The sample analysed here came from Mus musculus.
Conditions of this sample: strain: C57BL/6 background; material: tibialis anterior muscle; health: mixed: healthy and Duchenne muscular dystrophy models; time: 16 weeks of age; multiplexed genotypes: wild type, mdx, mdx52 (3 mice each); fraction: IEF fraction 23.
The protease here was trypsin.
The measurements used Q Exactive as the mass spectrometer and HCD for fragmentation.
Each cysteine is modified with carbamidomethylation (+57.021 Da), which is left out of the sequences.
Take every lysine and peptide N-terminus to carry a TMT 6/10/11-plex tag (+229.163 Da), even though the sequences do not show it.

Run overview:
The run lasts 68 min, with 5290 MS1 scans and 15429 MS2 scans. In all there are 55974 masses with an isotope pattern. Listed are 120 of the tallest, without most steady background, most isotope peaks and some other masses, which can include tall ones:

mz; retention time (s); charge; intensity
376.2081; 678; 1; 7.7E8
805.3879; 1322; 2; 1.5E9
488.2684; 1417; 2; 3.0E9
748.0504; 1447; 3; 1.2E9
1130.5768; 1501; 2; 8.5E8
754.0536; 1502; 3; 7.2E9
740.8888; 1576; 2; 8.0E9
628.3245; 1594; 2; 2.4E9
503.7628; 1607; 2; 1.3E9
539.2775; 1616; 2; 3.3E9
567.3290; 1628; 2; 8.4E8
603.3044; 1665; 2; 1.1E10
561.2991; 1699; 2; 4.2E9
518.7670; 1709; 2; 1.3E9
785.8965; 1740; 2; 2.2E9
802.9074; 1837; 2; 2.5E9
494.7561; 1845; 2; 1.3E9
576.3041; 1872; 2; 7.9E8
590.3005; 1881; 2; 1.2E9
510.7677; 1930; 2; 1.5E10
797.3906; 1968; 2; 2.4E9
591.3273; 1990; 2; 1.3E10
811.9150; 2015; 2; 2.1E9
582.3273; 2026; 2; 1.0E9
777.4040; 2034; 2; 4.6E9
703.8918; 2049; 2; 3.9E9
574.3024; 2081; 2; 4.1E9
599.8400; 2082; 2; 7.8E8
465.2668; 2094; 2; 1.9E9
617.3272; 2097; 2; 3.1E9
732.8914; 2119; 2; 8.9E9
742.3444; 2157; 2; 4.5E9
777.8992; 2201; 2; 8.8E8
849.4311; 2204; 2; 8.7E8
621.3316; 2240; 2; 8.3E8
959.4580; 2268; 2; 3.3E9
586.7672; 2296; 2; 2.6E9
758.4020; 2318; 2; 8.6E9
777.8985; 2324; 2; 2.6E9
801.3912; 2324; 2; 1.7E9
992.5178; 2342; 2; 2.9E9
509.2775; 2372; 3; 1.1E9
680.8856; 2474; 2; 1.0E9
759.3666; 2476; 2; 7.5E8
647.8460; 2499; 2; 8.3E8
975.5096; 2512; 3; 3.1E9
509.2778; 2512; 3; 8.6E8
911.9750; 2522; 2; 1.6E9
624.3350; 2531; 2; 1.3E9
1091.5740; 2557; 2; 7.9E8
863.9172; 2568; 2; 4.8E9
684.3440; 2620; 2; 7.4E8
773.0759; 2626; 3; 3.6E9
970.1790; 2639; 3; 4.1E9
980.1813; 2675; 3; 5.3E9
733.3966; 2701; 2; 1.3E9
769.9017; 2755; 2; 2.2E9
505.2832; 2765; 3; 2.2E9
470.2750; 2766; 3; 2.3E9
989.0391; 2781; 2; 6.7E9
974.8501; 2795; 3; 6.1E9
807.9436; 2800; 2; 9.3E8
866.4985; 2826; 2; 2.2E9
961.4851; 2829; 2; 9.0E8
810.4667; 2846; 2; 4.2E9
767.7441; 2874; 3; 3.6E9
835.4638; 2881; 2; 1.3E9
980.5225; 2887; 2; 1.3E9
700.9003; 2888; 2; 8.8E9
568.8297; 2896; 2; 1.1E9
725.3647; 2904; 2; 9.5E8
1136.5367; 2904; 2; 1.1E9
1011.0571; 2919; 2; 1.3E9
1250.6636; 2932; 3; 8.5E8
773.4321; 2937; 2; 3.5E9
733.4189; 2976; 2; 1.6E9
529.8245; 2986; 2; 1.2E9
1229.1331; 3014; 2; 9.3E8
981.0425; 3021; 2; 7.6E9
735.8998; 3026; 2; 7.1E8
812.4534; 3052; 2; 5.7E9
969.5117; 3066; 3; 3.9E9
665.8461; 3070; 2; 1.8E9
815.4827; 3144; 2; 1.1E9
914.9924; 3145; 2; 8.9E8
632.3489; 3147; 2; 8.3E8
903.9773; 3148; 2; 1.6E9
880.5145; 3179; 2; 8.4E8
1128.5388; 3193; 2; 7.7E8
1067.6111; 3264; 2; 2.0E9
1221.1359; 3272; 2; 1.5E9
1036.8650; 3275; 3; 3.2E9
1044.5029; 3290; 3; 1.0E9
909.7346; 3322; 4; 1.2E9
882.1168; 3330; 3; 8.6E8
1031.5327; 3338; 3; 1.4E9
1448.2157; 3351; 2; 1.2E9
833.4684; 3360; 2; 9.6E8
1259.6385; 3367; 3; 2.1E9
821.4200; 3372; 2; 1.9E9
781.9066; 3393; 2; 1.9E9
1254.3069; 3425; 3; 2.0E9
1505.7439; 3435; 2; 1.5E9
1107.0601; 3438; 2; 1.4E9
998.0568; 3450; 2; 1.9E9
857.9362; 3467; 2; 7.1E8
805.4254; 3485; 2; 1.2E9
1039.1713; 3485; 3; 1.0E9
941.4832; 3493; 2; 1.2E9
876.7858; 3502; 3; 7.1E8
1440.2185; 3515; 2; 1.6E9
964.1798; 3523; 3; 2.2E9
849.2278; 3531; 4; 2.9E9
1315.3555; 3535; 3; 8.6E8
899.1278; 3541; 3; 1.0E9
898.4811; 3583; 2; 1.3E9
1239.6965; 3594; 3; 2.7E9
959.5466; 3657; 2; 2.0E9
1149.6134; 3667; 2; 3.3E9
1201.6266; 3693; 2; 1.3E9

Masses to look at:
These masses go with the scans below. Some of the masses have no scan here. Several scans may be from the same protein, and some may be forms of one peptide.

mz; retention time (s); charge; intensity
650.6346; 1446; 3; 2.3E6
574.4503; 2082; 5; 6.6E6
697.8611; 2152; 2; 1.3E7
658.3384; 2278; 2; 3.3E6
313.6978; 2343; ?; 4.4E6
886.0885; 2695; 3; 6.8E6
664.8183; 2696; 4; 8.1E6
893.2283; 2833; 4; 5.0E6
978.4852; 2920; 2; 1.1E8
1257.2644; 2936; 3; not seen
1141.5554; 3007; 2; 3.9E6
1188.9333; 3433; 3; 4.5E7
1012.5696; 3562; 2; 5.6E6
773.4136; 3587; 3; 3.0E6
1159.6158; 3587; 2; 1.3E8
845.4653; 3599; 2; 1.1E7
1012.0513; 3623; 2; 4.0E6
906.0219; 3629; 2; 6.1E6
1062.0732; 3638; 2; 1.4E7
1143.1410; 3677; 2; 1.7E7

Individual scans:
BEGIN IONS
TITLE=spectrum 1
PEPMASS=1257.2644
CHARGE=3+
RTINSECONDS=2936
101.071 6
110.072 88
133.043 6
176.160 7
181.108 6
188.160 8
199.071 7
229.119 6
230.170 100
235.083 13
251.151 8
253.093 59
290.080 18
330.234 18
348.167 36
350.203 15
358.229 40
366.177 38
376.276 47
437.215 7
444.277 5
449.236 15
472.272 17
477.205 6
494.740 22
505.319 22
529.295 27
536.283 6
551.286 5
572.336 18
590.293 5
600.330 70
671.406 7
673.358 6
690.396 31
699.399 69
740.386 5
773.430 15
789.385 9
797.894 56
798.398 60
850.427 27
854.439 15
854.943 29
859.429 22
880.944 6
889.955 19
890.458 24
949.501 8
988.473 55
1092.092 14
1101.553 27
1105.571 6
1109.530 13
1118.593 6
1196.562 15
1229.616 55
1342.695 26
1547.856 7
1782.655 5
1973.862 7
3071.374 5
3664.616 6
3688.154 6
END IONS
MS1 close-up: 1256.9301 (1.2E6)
Peptide: QNGAVCELQIHDLAVEDTGEYSCVCGQEK picked at isotope +2
Assignment confidence: confident
Runners-up: none in contention
Peaks accounted for: 230.170 whole tag | 110.072 imm(H) | 600.330 b4 | 699.399 b5 | 798.398 b12(2+) iso1 | 253.093 internal HD | 797.894 b12(2+) | 988.473 b7 | 1229.616 b9 | 376.276 y1 | 358.229 b1 | 366.177 internal IHD | 690.396 y4 | 854.943 b13(2+) iso1 | 850.427 y5 | 529.295 b3 | 1101.553 b8 | 1342.695 b10 | 890.458 b14(2+) iso1 | 859.429 b6 | 505.319 y2 | 889.955 b14(2+) | 290.080 internal CE | 330.234 a1 | 572.336 a4 | 472.272 b2 | 1196.562 y8 | 854.439 b13(2+) | 1109.530 y7 | 789.385 b12-NH3(2+) | 251.151 internal IH | 949.501 y6 | 437.215 internal HDLA | 671.406 a5 | 133.043 imm(C(cam)) | 229.119 internal DL | 880.944 b14-H2O(2+) | 101.071 imm(Q) | 444.277 a2 | 740.386 b11(2+)

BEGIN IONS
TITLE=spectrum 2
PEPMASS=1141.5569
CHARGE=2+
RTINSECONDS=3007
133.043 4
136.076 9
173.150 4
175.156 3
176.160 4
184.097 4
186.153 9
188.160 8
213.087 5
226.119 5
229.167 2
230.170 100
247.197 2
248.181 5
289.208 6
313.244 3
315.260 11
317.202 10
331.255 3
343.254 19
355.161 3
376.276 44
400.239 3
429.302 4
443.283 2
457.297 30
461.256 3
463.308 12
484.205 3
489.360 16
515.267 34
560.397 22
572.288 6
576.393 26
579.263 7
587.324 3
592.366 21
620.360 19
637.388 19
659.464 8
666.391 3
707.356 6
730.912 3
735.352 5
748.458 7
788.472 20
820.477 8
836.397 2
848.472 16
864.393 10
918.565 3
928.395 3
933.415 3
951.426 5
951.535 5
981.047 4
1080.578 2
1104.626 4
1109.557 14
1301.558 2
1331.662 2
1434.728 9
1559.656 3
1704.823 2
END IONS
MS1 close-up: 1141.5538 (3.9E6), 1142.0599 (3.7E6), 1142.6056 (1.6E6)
Peptide: SM(+15.99)DGYESYGECVVALK
Assignment confidence: confident
Runners-up: none in contention
Peaks accounted for: 230.170 whole tag | 376.276 y1 | 515.267 b3-CH4SO | 560.397 y3 | 489.360 y2 | 1109.557 p-CH4SO(2+) | 864.393 b6-CH4SO | 317.202 b1 | 136.076 imm(Y) | 659.464 y4 | 579.263 b3 | 572.288 b4-CH4SO | 289.208 a1 | 735.352 b5-CH4SO | 951.426 b7-CH4SO | 1104.626 y8 | 133.043 imm(C(cam)) | 400.239 b2-CH4SO | 928.395 b6 | 1559.656 b12-CH4SO | 918.565 y6

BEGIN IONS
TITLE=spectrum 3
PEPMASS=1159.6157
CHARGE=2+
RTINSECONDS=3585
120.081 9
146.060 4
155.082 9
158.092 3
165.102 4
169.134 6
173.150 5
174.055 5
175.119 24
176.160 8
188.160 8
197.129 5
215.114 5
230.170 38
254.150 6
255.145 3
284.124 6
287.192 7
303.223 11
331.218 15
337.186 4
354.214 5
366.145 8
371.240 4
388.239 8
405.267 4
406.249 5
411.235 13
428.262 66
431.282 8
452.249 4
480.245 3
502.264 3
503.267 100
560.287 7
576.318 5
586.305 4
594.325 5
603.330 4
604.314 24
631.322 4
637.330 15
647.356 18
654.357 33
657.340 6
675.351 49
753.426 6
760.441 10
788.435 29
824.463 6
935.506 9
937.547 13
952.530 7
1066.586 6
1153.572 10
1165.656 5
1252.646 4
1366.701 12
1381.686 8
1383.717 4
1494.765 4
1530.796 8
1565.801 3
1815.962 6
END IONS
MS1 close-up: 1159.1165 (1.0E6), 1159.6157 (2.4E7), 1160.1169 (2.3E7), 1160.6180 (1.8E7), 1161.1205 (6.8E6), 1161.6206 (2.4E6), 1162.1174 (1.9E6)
Peptide: TGDTAIFW(+31.99)VELAVPEGPVR
Assignment confidence: fairly confident
Runners-up: none in contention
Peaks accounted for: 503.267 b3 | 428.262 y4 | 675.351 b5 | 230.170 whole tag | 654.357 y6 | 788.435 b6 | 175.119 y1 | 604.314 b4 | 647.356 a5 | 637.330 y6-NH3 | 331.218 b1 | 411.235 y4-NH3 | 937.547 y9 | 1366.701 y12-NH3 | 303.223 a1 | 1153.572 b8 | 760.441 a6 | 935.506 b7 | 120.081 imm(F) | 155.082 internal GP | 388.239 b2 | 1381.686 b10 | 1530.796 y13 | 366.145 internal FW(+31.99) | 824.463 y8 | 753.426 y7 | 1815.962 y16 | 1066.586 y10 | 254.150 internal GPV | 284.124 internal PEG | 657.340 b5-H2O | 169.134 internal VP-CO | 576.318 a4 | 354.214 y3-NH3 | 1165.656 y11 | 197.129 internal VP | 371.240 y3 | 1252.646 b9 | 1494.765 b11 | 1383.717 y12 | 586.305 b4-H2O | 158.092 y1-NH3 | 1565.801 b12 | 480.245 internal PEGPV

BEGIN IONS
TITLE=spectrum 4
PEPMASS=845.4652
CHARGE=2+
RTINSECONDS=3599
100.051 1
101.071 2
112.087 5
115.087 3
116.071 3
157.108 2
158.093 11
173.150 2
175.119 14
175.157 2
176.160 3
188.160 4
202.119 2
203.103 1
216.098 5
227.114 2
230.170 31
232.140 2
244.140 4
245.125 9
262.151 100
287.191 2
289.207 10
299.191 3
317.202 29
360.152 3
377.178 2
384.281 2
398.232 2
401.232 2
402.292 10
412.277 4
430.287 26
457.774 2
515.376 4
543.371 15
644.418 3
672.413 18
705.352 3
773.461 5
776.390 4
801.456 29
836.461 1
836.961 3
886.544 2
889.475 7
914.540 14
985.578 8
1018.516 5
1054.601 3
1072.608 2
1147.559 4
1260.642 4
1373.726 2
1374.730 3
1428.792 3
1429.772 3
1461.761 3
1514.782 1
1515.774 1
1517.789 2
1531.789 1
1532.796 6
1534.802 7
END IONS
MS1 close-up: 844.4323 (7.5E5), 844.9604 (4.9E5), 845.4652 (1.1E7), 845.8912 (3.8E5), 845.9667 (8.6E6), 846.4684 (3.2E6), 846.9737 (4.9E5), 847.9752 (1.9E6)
Peptide: SLLEELASQLDSR
Assignment confidence: confident
Runners-up: none in contention
Peaks accounted for: 262.151 y2 | 230.170 whole tag | 317.202 b1 | 801.456 b5 | 430.287 b2 | 672.413 b4 | 543.371 b3 | 914.540 b6 | 175.119 y1 | 158.093 y1-NH3 | 289.207 a1 | 402.292 a2 | 245.125 y2-NH3 | 985.578 b7 | 889.475 y8 | 1018.516 y9 | 216.098 internal SQ | 773.461 a5 | 112.087 imm(R-NH3) | 1260.642 y11 | 1147.559 y10 | 412.277 b2-H2O | 244.140 y2-H2O | 776.390 y7 | 515.376 a3 | 705.352 y6 | 644.418 a4 | 360.152 y3-NH3 | 1428.792 b11 | 836.961 p-H2O(2+) iso1 | 1054.601 b8-H2O | 1374.730 y12 iso1 | 377.178 y3 | 886.544 a6 | 1373.726 y12 | 1072.608 b8 | 101.071 imm(Q) | 157.108 y1-H2O | 836.461 p-H2O(2+)

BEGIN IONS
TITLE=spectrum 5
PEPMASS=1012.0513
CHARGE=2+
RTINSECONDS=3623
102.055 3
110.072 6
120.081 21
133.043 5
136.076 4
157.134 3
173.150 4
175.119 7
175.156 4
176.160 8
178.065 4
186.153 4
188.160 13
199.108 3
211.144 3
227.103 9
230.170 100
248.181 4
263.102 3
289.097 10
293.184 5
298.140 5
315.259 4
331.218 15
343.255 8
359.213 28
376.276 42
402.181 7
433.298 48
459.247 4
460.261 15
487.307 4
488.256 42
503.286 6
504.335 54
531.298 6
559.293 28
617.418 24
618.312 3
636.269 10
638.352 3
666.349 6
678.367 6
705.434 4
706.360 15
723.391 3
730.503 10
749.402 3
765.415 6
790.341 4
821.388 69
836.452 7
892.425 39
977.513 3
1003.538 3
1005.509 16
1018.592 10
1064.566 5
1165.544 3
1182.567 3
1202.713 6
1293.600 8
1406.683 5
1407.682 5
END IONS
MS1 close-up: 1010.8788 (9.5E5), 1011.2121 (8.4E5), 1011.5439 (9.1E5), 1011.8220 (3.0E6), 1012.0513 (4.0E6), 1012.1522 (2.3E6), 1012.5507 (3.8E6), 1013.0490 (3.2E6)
Peptide: EEAFDAICQLIAGK
Assignment confidence: confident
Runners-up: none in contention
Peaks accounted for: 230.170 whole tag | 821.388 b5 | 504.335 y3 | 433.298 y2 | 376.276 y1 | 488.256 b2 | 892.425 b6 | 359.213 b1 | 559.293 b3 | 617.418 y4 | 120.081 imm(F) | 1005.509 b7 | 331.218 a1 | 460.261 a2 | 706.360 b4 | 730.503 y5 | 1018.592 y7 | 289.097 internal CQ | 1293.600 b9 | 402.181 internal ICQ | 1202.713 y9 | 531.298 a3 | 678.367 a4 | 1407.682 b10 iso1 | 133.043 imm(C(cam)) | 1406.683 b10 | 487.307 y3-NH3 | 1165.544 b8 | 263.102 internal FD | 1003.538 p-NH3(2+) | 977.513 a7 | 102.055 imm(E)

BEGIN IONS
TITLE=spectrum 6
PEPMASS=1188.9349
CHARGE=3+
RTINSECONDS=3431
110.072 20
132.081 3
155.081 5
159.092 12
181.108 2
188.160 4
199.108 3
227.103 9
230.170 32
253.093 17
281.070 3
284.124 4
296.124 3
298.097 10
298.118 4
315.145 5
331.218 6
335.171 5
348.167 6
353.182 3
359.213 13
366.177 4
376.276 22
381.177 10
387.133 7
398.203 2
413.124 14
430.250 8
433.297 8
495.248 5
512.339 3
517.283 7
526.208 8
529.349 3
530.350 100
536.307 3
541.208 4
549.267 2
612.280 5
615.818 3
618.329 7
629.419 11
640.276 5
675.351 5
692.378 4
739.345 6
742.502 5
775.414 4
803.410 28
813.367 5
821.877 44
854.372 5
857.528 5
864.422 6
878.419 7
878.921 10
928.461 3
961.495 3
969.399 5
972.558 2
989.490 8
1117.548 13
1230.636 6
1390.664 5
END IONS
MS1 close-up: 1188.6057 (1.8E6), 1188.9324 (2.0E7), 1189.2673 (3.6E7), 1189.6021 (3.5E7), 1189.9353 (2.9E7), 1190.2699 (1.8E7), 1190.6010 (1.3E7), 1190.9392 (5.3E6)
Peptide: EASTGQWQLCHDLVPGPECVVDDLVPGK
Assignment confidence: confident
Runners-up: none in contention
Peaks accounted for: 530.350 y3 | 821.877 b12(2+) | 230.170 whole tag | 803.410 b6 | 376.276 y1 | 110.072 imm(H) | 253.093 internal HD | 413.124 internal CHD | 359.213 b1 | 1117.548 b8 | 159.092 imm(W) | 629.419 y4 | 381.177 internal PGPE | 878.921 b13(2+) iso1 | 298.097 internal CH | 227.103 internal PE | 526.208 internal LCHD | 989.490 b7 | 430.250 b2 | 433.297 y2 | 878.419 b13(2+) | 517.283 b3 | 618.329 b4 | 387.133 internal PEC | 1230.636 b9 | 331.218 a1 | 857.528 y6 | 813.367 b12-NH3(2+) | 315.145 internal QW | 742.502 y5 | 1390.664 b10 | 675.351 b5 | 640.276 internal PGPECV | 155.081 internal PG | 541.208 internal PGPEC | 775.414 a6 | 366.177 internal HDL | 284.124 internal GPE | 199.108 internal PE-CO | 961.495 a7 | 512.339 y3-H2O | 972.558 y7

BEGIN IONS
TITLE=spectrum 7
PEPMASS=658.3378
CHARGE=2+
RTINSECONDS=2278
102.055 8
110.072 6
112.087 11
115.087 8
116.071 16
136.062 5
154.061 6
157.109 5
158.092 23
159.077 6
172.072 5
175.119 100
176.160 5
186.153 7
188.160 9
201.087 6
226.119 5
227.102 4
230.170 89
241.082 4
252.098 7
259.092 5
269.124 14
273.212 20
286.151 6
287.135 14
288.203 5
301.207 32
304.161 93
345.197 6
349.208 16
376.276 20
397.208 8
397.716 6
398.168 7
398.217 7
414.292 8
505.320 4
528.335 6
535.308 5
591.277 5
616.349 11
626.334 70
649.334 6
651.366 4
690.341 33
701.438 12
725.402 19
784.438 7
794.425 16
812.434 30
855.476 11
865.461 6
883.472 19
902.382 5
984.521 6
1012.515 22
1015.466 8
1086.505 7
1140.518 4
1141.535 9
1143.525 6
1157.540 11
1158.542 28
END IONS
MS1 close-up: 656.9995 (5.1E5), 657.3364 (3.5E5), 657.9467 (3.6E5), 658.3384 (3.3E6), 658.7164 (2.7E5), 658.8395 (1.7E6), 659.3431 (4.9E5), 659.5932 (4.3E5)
Peptide: ALD(-18.01)DVSAEER
Assignment confidence: tentative
Runners-up: ALDD(-18.01)VSAEER - tentative
Same sequence; the site is what is uncertain.
Peaks accounted for (best match): 175.119 y1 | 304.161 y2 | 230.170 whole tag | 626.334 b4 | 690.341 y6 | 301.207 b1 | 812.434 b6 | 158.092 y1-NH3 | 1012.515 b8 | 273.212 a1 | 725.402 b5 | 883.472 b7 | 794.425 b6-H2O | 287.135 y2-NH3 | 855.476 a7 | 112.087 imm(R-NH3) | 102.055 imm(E) | 414.292 b2 | 1015.466 y9 | 784.438 a6 | 159.077 internal SA | 201.087 internal AE | 865.461 b7-H2O | 984.521 a8 | 649.334 p-H2O(2+) | 286.151 y2-H2O | 591.277 y5 | 902.382 y8 | 259.092 internal EE | 157.109 y1-H2O | 241.082 internal EE-H2O

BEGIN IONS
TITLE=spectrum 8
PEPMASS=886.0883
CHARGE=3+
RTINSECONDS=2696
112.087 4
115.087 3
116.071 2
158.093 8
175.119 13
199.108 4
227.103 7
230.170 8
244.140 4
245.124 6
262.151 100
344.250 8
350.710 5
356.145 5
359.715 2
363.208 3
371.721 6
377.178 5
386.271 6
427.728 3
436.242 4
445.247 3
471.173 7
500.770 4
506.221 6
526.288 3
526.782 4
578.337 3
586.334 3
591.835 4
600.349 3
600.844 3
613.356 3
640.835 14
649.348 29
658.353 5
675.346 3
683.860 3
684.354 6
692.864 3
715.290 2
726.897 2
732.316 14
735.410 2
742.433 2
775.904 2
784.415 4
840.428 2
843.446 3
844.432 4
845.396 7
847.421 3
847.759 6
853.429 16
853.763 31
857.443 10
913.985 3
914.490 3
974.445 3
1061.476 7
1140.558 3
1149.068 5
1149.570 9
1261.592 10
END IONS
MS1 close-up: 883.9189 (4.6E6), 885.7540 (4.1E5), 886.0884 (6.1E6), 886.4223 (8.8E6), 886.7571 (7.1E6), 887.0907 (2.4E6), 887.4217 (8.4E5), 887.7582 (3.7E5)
Peptide: RMS(+79.97)REPTLDSISELPEEDSR
Assignment confidence: fairly confident
Runners-up: none in contention
Peaks accounted for: 262.151 y2 | 853.763 p-H3PO4(3+) iso1 | 649.348 b9-H3PO4(2+) | 853.429 p-H3PO4(3+) | 732.316 y6 | 175.119 y1 | 857.443 b13-H3PO4(2+) | 1261.592 y11 | 1149.570 b18-H3PO4(2+) iso1 | 230.170 whole tag | 158.093 y1-NH3 | 471.173 internal PEED | 845.396 y7 | 227.103 internal EP | 1061.476 y9 | 506.221 y4 | 371.721 b4-H3PO4(2+) | 386.271 b1 | 245.124 y2-NH3 | 377.178 y3 | 1149.068 b18-H3PO4(2+) | 356.145 internal PEE | 112.087 imm(R-NH3) | 591.835 b8-H3PO4(2+) | 244.140 y2-H2O | 199.108 internal PT | 436.242 b5-H3PO4(2+) | 914.490 b14-H3PO4(2+) iso1 | 586.334 b3-H3PO4 | 692.864 b10-H3PO4(2+) | 913.985 b14-H3PO4(2+) | 974.445 y8 | 715.290 y6-NH3 | 742.433 b4-H3PO4

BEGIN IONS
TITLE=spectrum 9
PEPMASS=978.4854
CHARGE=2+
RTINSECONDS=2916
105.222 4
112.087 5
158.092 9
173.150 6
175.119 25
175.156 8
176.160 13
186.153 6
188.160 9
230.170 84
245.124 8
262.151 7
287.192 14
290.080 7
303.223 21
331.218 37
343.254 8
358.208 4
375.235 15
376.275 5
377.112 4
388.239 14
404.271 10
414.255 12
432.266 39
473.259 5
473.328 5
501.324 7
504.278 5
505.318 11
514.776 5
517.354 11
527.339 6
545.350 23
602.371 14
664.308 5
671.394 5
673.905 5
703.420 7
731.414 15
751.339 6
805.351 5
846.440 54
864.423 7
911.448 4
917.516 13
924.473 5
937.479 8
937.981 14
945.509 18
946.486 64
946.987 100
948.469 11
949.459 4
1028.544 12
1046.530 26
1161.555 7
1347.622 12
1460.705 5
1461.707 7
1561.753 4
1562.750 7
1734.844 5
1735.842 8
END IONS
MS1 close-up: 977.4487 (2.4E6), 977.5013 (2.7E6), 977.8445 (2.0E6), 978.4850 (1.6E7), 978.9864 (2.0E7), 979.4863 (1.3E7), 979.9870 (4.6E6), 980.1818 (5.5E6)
Peptide: TTLGEDVM(+15.99)LSCELSR
Assignment confidence: confident
Runners-up: none in contention
Peaks accounted for: 946.987 p-CH4SO(2+) iso1 | 230.170 whole tag | 946.486 p-CH4SO(2+) | 846.440 b6 | 432.266 b2 | 331.218 b1 | 1046.530 y9-CH4SO | 175.119 y1 | 545.350 b3 | 303.223 a1 | 945.509 b7 | 375.235 y3 | 731.414 b5 | 602.371 b4 | 917.516 a7 | 1347.622 y12-CH4SO | 1028.544 b8-CH4SO | 414.255 b2-H2O | 517.354 a3 | 404.271 a2 | 158.092 y1-NH3 | 245.124 y2-NH3 | 1562.750 y14-CH4SO iso1 | 1161.555 y10-CH4SO | 703.420 a5 | 864.423 y7 | 1461.707 y13-CH4SO iso1 | 262.151 y2 | 751.339 y6 | 527.339 b3-H2O | 664.308 y5 | 1460.705 y13-CH4SO | 504.278 y4 | 112.087 imm(R-NH3) | 1561.753 y14-CH4SO | 358.208 y3-NH3 | 377.112 internal SCE

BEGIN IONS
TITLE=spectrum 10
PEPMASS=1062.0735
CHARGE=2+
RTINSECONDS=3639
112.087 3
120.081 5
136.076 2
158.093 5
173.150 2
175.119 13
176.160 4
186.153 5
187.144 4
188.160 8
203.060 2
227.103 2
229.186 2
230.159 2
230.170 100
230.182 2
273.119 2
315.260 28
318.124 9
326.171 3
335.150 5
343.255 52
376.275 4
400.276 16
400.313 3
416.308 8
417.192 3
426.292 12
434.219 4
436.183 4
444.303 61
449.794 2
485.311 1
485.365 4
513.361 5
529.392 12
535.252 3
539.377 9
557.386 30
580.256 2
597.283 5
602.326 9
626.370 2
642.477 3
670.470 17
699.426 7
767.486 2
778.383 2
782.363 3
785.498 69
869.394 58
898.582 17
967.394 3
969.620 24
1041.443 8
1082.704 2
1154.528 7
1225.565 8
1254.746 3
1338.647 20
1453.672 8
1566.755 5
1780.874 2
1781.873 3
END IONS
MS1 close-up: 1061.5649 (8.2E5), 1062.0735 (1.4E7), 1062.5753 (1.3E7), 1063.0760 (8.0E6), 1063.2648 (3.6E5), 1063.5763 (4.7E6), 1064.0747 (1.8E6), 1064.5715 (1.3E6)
Peptide: LTILDLALGDSGQYVCR
Assignment confidence: confident
Runners-up: none in contention
Peaks accounted for: 230.170 whole tag | 785.498 b5 | 444.303 b2 | 869.394 y7 | 343.255 b1 | 557.386 b3 | 315.260 a1 | 969.620 b7 | 1338.647 y12 | 898.582 b6 | 670.470 b4 | 175.119 y1 | 529.392 a3 | 426.292 b2-H2O | 318.124 y2-NH3 | 539.377 b3-H2O | 1453.672 y13 | 1041.443 y9 | 1225.565 y11 | 416.308 a2 | 1154.528 y10 | 335.150 y2 | 158.093 y1-NH3 | 1566.755 y14 | 597.283 y4 | 434.219 y3 | 436.183 internal SGQY | 417.192 y3-NH3 | 112.087 imm(R-NH3) | 1254.746 b10 | 782.363 y6 | 967.394 y8-NH3 | 642.477 a4 | 136.076 imm(Y) | 580.256 y4-NH3 | 767.486 b5-H2O | 1082.704 b8 | 273.119 internal SGQ

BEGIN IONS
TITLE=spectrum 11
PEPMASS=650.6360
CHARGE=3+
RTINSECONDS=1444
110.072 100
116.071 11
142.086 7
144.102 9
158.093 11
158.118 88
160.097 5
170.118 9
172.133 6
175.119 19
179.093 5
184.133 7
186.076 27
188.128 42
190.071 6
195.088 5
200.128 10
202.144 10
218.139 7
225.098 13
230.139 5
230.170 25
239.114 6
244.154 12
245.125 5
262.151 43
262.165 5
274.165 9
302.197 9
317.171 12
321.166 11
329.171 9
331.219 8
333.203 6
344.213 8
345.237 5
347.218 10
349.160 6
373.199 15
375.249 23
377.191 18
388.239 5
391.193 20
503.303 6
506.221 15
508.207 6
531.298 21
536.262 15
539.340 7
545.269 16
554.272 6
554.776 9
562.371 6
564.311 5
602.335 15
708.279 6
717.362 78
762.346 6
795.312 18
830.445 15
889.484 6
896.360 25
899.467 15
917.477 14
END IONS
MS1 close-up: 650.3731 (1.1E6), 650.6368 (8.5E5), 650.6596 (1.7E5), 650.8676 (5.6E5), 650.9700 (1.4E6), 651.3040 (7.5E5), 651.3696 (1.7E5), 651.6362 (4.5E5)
Peptide: TGE(+14.02)ADLSHTSSDDESR
Assignment confidence: fairly confident
Runners-up: none in contention
Peaks accounted for: 110.072 imm(H) | 717.362 b5 | 262.151 y2 | 230.170 whole tag | 896.360 y8 | 531.298 b3 | 391.193 y3 | 175.119 y1 | 795.312 y7 | 506.221 y4 | 830.445 b6 | 602.335 b4 | 899.467 b7-H2O | 917.477 b7 | 225.098 internal SH | 158.093 y1-NH3 | 331.219 b1 | 239.114 internal HT | 889.484 a7 | 503.303 a3 | 508.207 y9-H2O(2+) | 708.279 y6 | 245.125 y2-NH3 | 388.239 b2

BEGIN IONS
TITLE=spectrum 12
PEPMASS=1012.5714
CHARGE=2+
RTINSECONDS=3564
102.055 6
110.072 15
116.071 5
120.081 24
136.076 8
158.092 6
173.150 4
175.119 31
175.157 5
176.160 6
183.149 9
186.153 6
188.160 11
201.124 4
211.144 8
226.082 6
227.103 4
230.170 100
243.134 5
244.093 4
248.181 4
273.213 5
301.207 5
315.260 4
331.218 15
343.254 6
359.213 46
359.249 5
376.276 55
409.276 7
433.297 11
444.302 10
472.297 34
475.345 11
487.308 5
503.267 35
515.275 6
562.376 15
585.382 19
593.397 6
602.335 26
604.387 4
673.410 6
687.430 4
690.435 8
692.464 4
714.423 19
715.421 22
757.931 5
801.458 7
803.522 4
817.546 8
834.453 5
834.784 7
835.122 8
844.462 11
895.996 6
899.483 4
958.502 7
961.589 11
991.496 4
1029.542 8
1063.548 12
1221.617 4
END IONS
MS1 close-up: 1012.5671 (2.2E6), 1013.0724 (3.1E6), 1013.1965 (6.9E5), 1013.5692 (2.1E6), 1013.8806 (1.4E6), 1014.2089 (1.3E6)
Peptide: ELLESFDSALQSVK
Assignment confidence: confident
Runners-up: none in contention
Peaks accounted for: 230.170 whole tag | 376.276 y1 | 359.213 b1 | 472.297 b2 | 120.081 imm(F) | 714.423 b4 | 585.382 b3 | 331.218 a1 | 562.376 y3 | 1063.548 b7 | 475.345 y2 | 961.589 y7 | 444.302 a2 | 690.435 y4 | 801.458 b5 | 673.410 y4-NH3 | 102.055 imm(E) | 359.249 y1-NH3 | 1221.617 b9 | 803.522 y5

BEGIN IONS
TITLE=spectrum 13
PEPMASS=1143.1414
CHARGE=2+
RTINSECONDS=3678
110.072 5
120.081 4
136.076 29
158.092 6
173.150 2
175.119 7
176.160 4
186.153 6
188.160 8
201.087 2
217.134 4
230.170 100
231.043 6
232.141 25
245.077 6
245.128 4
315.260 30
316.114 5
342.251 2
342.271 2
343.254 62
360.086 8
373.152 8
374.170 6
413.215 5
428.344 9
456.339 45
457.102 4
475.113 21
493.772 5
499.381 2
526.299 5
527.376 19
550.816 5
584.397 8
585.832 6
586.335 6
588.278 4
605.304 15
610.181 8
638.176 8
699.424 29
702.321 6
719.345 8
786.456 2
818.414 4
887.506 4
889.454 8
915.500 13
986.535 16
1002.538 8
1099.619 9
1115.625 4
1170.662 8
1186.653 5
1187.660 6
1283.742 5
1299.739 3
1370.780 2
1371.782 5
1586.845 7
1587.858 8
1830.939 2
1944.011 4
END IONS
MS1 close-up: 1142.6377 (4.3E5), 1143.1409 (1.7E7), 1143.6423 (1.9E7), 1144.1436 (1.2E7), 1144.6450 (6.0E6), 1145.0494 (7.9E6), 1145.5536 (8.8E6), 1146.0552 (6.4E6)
Peptide: LLAGDSEALALLAVNPFEGR
Assignment confidence: confident
Runners-up: none in contention
Peaks accounted for: 230.170 whole tag | 343.254 b1 | 456.339 b2 | 315.260 a1 | 699.424 b5 | 232.141 y2 | 527.376 b3 | 986.535 b8 | 605.304 y5 | 915.500 b7 | 428.344 a2 | 1099.619 b9 | 1587.858 y15 iso1 | 889.454 y8 | 1170.662 b10 | 1002.538 y9 | 584.397 b4 | 719.345 y6 | 1586.845 y15 | 175.119 y1 | 702.321 y6-NH3 | 158.092 y1-NH3 | 1187.660 y11 iso1 | 374.170 internal PFE | 1186.653 y11 | 1283.742 b11 | 588.278 y5-NH3 | 1115.625 y10 | 818.414 y7 | 217.134 internal PF-CO | 120.081 imm(F) | 245.128 internal PF | 887.506 a7 | 1299.739 y12 | 201.087 internal EA | 499.381 a3 | 1370.780 y13 | 786.456 b6

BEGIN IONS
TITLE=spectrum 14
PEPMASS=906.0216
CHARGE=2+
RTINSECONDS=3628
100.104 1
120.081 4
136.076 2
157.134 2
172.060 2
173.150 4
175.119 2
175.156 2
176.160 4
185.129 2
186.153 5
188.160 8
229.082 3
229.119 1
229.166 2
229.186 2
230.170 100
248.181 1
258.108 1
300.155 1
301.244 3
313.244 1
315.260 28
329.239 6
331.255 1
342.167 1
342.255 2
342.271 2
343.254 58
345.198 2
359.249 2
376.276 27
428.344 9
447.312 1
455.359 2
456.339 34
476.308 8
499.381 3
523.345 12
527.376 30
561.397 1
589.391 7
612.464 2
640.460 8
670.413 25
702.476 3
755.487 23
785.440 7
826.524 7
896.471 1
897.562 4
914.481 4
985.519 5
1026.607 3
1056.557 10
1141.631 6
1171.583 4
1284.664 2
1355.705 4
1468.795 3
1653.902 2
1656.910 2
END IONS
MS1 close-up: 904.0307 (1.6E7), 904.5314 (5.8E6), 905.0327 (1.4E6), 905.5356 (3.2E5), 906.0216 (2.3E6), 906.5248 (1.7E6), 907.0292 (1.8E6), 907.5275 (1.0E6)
Peptide: LIALDAAEDFFK
Assignment confidence: confident
Runners-up: none in contention
Peaks accounted for: 230.170 whole tag | 343.254 b1 | 456.339 b2 | 527.376 b3 | 315.260 a1 | 376.276 y1 | 670.413 y3 | 755.487 b5 | 523.345 y2 | 1056.557 y7 | 428.344 a2 | 640.460 b4 | 785.440 y4 | 826.524 b6 | 1141.631 b9 | 985.519 y6 | 120.081 imm(F) | 1355.705 y10 | 1171.583 y8 | 897.562 b7 | 914.481 y5 | 499.381 a3 | 1026.607 b8 | 1468.795 y11 | 1284.664 y9 | 612.464 a4 | 157.134 internal IA-CO | 359.249 y1-NH3 | 185.129 internal IA | 300.155 internal ALD | 258.108 internal DAA | 896.471 y5-H2O | 229.119 internal LD

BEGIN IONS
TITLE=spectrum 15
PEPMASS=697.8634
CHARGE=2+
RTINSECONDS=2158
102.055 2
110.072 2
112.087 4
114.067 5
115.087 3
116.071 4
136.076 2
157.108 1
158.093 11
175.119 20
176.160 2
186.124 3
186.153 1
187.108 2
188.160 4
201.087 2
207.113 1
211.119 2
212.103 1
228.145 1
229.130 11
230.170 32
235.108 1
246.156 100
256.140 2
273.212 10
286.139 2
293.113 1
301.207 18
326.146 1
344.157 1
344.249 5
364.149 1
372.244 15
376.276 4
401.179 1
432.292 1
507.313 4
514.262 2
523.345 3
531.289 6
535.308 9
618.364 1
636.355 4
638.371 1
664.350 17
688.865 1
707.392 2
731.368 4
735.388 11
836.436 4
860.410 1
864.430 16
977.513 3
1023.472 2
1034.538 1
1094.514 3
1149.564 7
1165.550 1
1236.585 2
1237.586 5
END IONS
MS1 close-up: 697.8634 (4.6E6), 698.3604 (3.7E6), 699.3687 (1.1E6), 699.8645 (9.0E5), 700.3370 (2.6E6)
Peptide: AAYEAELGDAR
Assignment confidence: confident
Runners-up: none in contention
Peaks accounted for: 246.156 y2 | 230.170 whole tag | 175.119 y1 | 301.207 b1 | 664.350 b4 | 864.430 b6 | 372.244 b2 | 158.093 y1-NH3 | 229.130 y2-NH3 | 735.388 b5 | 273.212 a1 | 535.308 b3 | 1149.564 b9 | 531.289 y5 | 344.249 a2 | 731.368 y7 | 507.313 a3 | 836.436 a6 | 636.355 a4 | 112.087 imm(R-NH3) | 1094.514 y10 | 977.513 b7 | 286.139 internal LGD | 201.087 internal EA | 102.055 imm(E) | 707.392 a5 | 1023.472 y9 | 136.076 imm(Y) | 514.262 y5-NH3 | 364.149 internal AYE | 157.108 y1-H2O | 228.145 y2-H2O | 293.113 internal YE | 860.410 y8 | 344.157 y3-NH3 | 401.179 y4-NH3 | 1034.538 b8 | 235.108 internal AY | 207.113 internal AY-CO

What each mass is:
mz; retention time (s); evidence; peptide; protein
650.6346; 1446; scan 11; TGE(+14.02)ADLSHTSSDDESR; Obscn
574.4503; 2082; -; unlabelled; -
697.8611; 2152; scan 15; AAYEAELGDAR; Lmna
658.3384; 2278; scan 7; ALD(-18.01)DVSAEER (site uncertain); Obscn
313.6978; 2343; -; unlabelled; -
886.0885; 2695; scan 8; RMS(+79.97)REPTLDSISELPEEDSR; Obscn
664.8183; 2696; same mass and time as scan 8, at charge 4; RMS(+79.97)REPTLDSISELPEEDSR; Obscn
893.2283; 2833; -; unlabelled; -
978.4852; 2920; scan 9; TTLGEDVM(+15.99)LSCELSR; Obscn
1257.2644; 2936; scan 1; QNGAVCELQIHDLAVEDTGEYSCVCGQEK picked at isotope +2; Obscn
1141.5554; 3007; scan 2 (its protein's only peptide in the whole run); SM(+15.99)DGYESYGECVVALK; Inppl1 (rests on one peptide)
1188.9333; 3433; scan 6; EASTGQWQLCHDLVPGPECVVDDLVPGK; Obscn
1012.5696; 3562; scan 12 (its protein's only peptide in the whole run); ELLESFDSALQSVK; Ranbp2 (rests on one peptide)
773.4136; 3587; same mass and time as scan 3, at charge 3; TGDTAIFW(+31.99)VELAVPEGPVR; Obscn
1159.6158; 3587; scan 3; TGDTAIFW(+31.99)VELAVPEGPVR; Obscn
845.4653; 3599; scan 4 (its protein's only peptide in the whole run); SLLEELASQLDSR; Golga4 (rests on one peptide)
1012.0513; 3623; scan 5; EEAFDAICQLIAGK; Tppp3
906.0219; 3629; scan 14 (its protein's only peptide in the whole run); LIALDAAEDFFK; Mreg (rests on one peptide)
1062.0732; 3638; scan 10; LTILDLALGDSGQYVCR; Obscn
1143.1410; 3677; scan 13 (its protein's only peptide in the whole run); LLAGDSEALALLAVNPFEGR; Lmf1 (rests on one peptide)

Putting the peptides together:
- Scans 1, 3, 6, 7, 8, 9, 10 and 11: 8 peptides of Obscurin (Obscn, A2AAJ9). These scans cover residues 66-82, 432-450, 3084-3093, 3270-3284, 4267-4295, 5509-5536, 5697-5716 and 5744-5759 of its 8886 residues.